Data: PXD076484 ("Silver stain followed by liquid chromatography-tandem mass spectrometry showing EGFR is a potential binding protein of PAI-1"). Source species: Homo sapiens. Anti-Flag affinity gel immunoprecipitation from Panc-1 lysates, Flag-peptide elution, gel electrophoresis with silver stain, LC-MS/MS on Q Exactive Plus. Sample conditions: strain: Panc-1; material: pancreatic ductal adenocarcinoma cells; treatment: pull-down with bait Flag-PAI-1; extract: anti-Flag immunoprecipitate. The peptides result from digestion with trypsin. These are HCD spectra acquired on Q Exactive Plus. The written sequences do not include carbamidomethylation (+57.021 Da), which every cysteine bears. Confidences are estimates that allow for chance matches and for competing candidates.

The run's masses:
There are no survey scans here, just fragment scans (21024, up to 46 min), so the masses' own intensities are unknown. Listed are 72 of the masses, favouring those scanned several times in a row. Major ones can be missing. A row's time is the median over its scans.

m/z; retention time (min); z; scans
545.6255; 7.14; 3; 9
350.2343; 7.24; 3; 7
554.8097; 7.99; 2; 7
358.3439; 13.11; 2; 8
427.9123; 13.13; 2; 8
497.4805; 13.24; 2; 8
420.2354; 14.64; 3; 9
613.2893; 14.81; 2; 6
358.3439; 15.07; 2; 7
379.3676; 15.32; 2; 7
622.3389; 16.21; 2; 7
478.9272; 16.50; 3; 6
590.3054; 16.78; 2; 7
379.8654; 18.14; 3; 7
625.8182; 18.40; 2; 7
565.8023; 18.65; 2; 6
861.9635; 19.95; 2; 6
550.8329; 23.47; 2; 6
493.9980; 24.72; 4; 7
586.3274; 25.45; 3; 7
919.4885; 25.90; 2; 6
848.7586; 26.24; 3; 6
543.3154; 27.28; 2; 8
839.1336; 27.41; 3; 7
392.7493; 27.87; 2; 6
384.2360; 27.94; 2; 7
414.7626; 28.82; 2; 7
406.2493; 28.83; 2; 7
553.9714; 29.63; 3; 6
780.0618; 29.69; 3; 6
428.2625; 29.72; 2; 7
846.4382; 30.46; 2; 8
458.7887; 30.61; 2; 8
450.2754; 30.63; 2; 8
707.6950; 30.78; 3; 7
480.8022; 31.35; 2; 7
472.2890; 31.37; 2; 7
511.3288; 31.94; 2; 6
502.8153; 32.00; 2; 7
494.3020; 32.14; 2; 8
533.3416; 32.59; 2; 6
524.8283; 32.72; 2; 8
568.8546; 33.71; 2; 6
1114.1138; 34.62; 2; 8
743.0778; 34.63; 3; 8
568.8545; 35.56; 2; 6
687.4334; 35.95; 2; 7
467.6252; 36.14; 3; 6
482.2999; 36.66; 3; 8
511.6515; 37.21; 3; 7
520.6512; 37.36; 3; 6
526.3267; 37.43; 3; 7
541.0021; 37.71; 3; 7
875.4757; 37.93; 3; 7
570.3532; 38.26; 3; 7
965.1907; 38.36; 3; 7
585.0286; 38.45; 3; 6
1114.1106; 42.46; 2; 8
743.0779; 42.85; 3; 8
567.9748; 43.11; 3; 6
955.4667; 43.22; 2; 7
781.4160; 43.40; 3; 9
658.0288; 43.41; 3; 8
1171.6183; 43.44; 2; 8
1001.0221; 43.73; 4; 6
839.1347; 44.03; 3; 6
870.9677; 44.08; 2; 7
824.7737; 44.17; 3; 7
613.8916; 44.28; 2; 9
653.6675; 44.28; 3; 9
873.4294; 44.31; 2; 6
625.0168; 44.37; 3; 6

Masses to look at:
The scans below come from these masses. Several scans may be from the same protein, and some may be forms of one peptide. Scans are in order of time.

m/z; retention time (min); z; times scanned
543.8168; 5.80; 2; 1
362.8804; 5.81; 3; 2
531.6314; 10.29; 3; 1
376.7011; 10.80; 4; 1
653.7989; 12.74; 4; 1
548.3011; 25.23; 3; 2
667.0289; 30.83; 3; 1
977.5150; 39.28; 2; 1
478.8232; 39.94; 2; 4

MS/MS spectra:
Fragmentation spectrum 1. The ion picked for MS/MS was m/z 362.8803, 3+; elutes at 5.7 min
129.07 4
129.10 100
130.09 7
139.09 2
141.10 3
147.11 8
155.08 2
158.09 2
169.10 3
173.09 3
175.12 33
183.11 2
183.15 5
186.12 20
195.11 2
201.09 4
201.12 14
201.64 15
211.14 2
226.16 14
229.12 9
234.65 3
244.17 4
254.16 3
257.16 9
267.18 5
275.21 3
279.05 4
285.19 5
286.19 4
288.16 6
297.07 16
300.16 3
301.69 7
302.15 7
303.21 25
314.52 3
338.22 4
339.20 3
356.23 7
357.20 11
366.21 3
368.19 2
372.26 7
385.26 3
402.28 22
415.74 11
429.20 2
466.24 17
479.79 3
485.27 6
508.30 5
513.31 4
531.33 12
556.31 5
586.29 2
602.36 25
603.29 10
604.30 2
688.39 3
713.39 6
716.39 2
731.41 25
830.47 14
Labelled peaks: 175.12 is y1 +R, 303.21 is y2 +K, 402.28 is y3 +V, 201.64 is y3 2+, 531.33 is y4 +E, 602.36 is y5 +A, 301.69 is y5 2+, 731.41 is y6 +E, 366.21 is y6 2+, 830.47 is y7 +V, 415.74 is y7 2+, 479.79 is y8 2+ +K, 508.30 is y9 2+ +G, 129.07 is b2 +AG, 257.16 is b3 +K, 356.23 is b4 +V, 485.27 is b5 +E, 556.31 is b6 +A, 158.09 is y1-NH3, 286.19 is y2-NH3, 385.26 is y3-NH3, 513.31 is y4-H2O, 713.39 is y6-H2O, 338.22 is b4-H2O, 339.20 is b4-NH3, 357.20 is precursor-NH3 3+, 173.09 is int. EA-CO, 186.12 is int. GK, 201.09 is int. EA, 201.12 is int. VE-CO, 229.12 is int. VE, 285.19 is int. GKV, 300.16 is int. VEA, 429.20 is int. VEAE
Candidate sequences:
  AGKVEAEVKR - very high, 99%

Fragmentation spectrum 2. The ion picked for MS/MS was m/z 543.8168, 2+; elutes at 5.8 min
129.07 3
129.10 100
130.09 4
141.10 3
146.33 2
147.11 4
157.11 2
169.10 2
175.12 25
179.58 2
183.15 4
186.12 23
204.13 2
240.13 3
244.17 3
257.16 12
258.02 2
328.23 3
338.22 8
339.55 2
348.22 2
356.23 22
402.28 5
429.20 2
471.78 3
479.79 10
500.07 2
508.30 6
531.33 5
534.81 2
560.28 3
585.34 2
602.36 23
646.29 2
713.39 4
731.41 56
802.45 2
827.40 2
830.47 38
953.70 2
The same neutral mass as scan 1, in a different charge state and at about the same time. Recurring here: scan 1's y1, y3, y4, y5, y6, y7, y8 2+ and y9 2+.
Labelled peaks: 175.12 is y1 +R, 402.28 is y3 +VK, 531.33 is y4 +E, 602.36 is y5 +A, 731.41 is y6 +E, 830.47 is y7 +V, 479.79 is y8 2+ +K, 508.30 is y9 2+ +G, 129.07 is b2 +AG, 257.16 is b3 +K, 356.23 is b4 +V, 157.11 is y1-H2O, 585.34 is y5-NH3, 713.39 is y6-H2O, 240.13 is b3-NH3, 338.22 is b4-H2O, 328.23 is a4, 186.12 is int. GK, 429.20 is int. VEAE
Candidate sequences:
  AGKVEAEVKR - very high, 99%

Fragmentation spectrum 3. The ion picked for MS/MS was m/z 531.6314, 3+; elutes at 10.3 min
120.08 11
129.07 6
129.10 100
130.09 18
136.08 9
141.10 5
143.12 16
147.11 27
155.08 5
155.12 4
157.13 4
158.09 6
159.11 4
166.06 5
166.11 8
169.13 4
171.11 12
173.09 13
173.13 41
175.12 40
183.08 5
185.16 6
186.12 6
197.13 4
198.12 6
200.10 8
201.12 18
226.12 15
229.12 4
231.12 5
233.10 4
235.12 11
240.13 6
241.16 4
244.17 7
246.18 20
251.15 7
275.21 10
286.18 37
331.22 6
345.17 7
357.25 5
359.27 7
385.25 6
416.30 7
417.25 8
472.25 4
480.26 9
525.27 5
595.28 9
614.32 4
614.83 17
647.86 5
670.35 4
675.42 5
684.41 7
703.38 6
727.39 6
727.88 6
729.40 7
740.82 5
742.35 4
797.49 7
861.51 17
Labelled peaks: 147.11 is y1 +K, 275.21 is y2 +K, 647.86 is y11 2+, 171.11 is b2 +VA, 129.10 is y1-H2O, 130.09 is y1-NH3, 703.38 is y12-NH3 2+, 480.26 is b5-H2O, 143.12 is a2
Candidate sequences:
  VAQAQAQHELEIKK - moderate, 75%

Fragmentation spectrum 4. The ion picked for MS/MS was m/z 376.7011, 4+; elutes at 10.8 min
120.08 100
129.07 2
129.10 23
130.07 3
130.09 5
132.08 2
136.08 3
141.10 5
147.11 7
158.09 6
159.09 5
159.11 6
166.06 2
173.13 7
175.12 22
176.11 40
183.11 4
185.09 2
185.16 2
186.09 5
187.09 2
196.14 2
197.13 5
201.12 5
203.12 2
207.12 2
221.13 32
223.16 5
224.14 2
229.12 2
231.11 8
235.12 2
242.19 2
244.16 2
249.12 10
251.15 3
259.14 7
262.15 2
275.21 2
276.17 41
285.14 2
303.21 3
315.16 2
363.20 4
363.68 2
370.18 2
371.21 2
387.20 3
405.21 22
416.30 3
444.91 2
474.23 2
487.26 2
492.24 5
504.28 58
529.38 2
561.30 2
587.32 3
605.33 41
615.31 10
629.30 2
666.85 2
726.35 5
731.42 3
Labelled peaks: 175.12 is y1 +R, 262.15 is y2 +S, 363.20 is y3 +T, 492.24 is y4 +E, 629.30 is y5 +H, 315.16 is y5 2+, 726.35 is y6 +P, 363.68 is y6 2+, 158.09 is y1-NH3, 474.23 is y4-H2O, 197.13 is a2, 120.08 is F immonium
Candidate sequences:
  (pyro)-QLFHRLPHETSR - very high, 99%

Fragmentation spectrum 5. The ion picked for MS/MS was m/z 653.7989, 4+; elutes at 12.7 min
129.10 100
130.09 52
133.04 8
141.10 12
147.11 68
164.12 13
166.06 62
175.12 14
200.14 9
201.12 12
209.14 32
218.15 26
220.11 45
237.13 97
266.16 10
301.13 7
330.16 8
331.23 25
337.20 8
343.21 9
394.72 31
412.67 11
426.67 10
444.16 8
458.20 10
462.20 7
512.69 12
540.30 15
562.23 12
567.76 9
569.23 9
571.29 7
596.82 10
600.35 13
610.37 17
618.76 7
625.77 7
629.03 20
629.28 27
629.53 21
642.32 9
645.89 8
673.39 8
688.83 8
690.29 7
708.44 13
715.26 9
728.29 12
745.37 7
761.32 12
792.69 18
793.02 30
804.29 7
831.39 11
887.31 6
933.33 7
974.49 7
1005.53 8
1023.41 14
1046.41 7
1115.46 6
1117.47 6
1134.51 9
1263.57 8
Labelled peaks: 147.11 is y1 +K, 218.15 is y2 +A, 331.23 is y3 +L, 337.20 is y6 2+ +RAD, 394.72 is y7 2+ +D, 974.49 is y9 +AD, 567.76 is y10 2+ +C, 1263.57 is y11 +E, 688.83 is y12 2+ +L, 745.37 is y13 2+ +L, 831.39 is y15 2+ +GD, 792.69 is y20 3+, 629.03 is y21 4+ +H, 237.13 is b2 +VH, 562.23 is b9 2+, 618.76 is b10 2+ +L, 761.32 is b19 3+, 129.10 is y1-H2O, 130.09 is y1-NH3, 200.14 is y2-H2O, 201.12 is y2-NH3, 1115.46 is y19-H2O 2+, 209.14 is a2, 266.16 is int. HK, 458.20 is int. ADDR, 133.04 is C(cam) immonium, 629.28 is y21 4+ 13C, 629.53 is y21 4+ 13C2, 793.02 is y20 3+ 13C
Candidate sequences:
  VHKECCHGDLLECADDRADLAK - very high, 99%

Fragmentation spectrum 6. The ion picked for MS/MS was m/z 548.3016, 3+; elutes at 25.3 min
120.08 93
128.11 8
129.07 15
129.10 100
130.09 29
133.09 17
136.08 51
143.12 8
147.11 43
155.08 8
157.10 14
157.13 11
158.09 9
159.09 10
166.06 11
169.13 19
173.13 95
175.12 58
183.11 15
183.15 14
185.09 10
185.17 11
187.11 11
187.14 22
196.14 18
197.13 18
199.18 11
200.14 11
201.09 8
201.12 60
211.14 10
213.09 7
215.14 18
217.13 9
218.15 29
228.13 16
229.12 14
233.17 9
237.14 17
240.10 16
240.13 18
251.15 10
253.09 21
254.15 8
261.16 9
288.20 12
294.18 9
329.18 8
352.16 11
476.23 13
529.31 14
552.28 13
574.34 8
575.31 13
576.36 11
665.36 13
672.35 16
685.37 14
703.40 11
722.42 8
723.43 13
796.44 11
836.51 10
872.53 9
Labelled peaks: 147.11 is y1 +K, 218.15 is y2 +A, 476.23 is y4 +EE, 575.31 is y5 +V, 703.40 is y6 +K, 672.35 is y11 2+, 201.12 is b2 +SL, 552.28 is b5 +VHD, 665.36 is b6 +L, 129.10 is y1-H2O, 130.09 is y1-NH3, 200.14 is y2-H2O, 329.18 is y3-H2O, 183.11 is b2-H2O, 173.13 is a2, 352.16 is int. VHD, 120.08 is F immonium
Candidate sequences:
  SLVHDLFQKVEEAK - very high, 99%

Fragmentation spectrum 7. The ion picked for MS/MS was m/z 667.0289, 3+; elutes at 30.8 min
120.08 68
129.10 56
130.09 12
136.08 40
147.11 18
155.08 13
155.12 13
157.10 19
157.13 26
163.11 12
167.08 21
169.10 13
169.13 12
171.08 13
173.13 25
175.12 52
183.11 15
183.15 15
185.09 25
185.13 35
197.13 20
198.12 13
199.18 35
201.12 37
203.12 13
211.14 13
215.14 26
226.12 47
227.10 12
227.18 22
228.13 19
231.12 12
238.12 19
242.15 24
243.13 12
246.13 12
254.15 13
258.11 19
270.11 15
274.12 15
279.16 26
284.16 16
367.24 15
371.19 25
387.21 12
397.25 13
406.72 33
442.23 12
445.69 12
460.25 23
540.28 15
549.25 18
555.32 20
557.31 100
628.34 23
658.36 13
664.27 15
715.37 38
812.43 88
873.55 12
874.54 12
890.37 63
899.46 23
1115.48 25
Labelled peaks: 175.12 is y1 +R, 460.25 is y4 +PTS, 557.31 is y5 +P, 279.16 is y5 2+, 628.34 is y6 +A, 715.37 is y7 +S, 812.43 is y8 +P, 406.72 is y8 2+, 899.46 is y9 +S, 185.13 is b2 +LA, 555.32 is b5 +IQE, 540.28 is y5-NH3, 157.13 is a2, 371.19 is int. IQE, 442.23 is int. AIQE
Candidate sequences:
  LAIQEIMSLTSPSAPPTSR - high, 90%

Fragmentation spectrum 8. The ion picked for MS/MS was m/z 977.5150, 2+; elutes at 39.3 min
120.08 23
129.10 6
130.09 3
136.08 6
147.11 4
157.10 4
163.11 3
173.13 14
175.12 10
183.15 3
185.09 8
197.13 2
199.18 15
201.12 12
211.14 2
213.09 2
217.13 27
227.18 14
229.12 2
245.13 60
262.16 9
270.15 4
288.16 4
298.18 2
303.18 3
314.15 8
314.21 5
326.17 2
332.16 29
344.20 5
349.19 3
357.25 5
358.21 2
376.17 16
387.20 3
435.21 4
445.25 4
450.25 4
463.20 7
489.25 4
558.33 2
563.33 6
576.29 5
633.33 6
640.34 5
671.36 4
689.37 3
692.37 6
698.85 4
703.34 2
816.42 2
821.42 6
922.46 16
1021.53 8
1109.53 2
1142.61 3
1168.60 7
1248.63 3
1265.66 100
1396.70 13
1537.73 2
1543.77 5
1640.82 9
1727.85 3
Labelled peaks: 175.12 is y1 +R, 303.18 is y2 +Q, 450.25 is y3 +F, 563.33 is y4 +L, 692.37 is y5 +E, 821.42 is y6 +E, 922.46 is y7 +T, 1021.53 is y8 +V, 1168.60 is y9 +F, 1265.66 is y10 +P, 633.33 is y10 2+, 1396.70 is y11 +M, 698.85 is y11 2+, 1543.77 is y12 +F, 1640.82 is y13 +P, 1727.85 is y14 +S, 227.18 is b2 +LL, 314.21 is b3 +S, 558.33 is b5 +PF, 689.37 is b6 +M, 576.29 is y9-NH3 2+, 1248.63 is y10-NH3, 671.36 is b6-H2O, 199.18 is a2, 157.10 is int. SP-CO, 173.13 is int. LS-CO, 185.09 is int. SP, 201.12 is int. LS, 217.13 is int. PF-CO, 245.13 is int. PF, 298.18 is int. LSP, 314.15 is int. SPF-H2O, 332.16 is int. SPF, 344.20 is int. PFV, 376.17 is int. PFM, 445.25 is int. LSPF, 463.20 is int. SPFM, 703.34 is int. PFVTEE, 120.08 is F immonium
Candidate sequences:
  LLSPFMPFVTEELFQR - very high, 99%

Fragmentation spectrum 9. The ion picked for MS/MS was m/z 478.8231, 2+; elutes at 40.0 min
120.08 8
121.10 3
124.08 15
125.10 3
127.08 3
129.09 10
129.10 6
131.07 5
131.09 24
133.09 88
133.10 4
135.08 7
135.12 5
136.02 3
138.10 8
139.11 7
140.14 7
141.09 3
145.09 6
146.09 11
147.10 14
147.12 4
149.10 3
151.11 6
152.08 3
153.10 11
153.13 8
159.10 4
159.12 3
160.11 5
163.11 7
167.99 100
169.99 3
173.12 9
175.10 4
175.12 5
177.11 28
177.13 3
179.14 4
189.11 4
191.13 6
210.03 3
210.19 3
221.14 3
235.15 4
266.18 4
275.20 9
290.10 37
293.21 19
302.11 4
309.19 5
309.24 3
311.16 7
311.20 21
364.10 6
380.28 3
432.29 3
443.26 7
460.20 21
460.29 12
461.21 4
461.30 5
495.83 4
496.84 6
Labelled peaks: no assignments
Candidate sequences: none found

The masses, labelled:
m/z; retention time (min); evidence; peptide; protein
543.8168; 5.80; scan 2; AGKVEAEVKR; SMC4
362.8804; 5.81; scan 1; AGKVEAEVKR; SMC4
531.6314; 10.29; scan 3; VAQAQAQHELEIKK (uncertain); CEP131, if the peptide is right
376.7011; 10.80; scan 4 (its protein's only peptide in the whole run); (pyro)-QLFHRLPHETSR; RGPD5 (or a close relative) (rests on one peptide)
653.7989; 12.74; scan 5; VHKECCHGDLLECADDRADLAK; ALB of Bos taurus, a contaminant
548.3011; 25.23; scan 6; SLVHDLFQKVEEAK; SMC4
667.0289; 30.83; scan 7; LAIQEIMSLTSPSAPPTSR; PPFIA1
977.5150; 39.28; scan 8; LLSPFMPFVTEELFQR; VARS1
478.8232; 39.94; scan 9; likely a PEG-type polymer or detergent, in a series with steps of C2H4O; -

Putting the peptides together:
- Scans 1, 2 and 6: 2 peptides of Structural maintenance of chromosomes protein 4 (SMC4, Q9NTJ3). These scans cover residues 574-587 and 877-886 of its 1288 residues.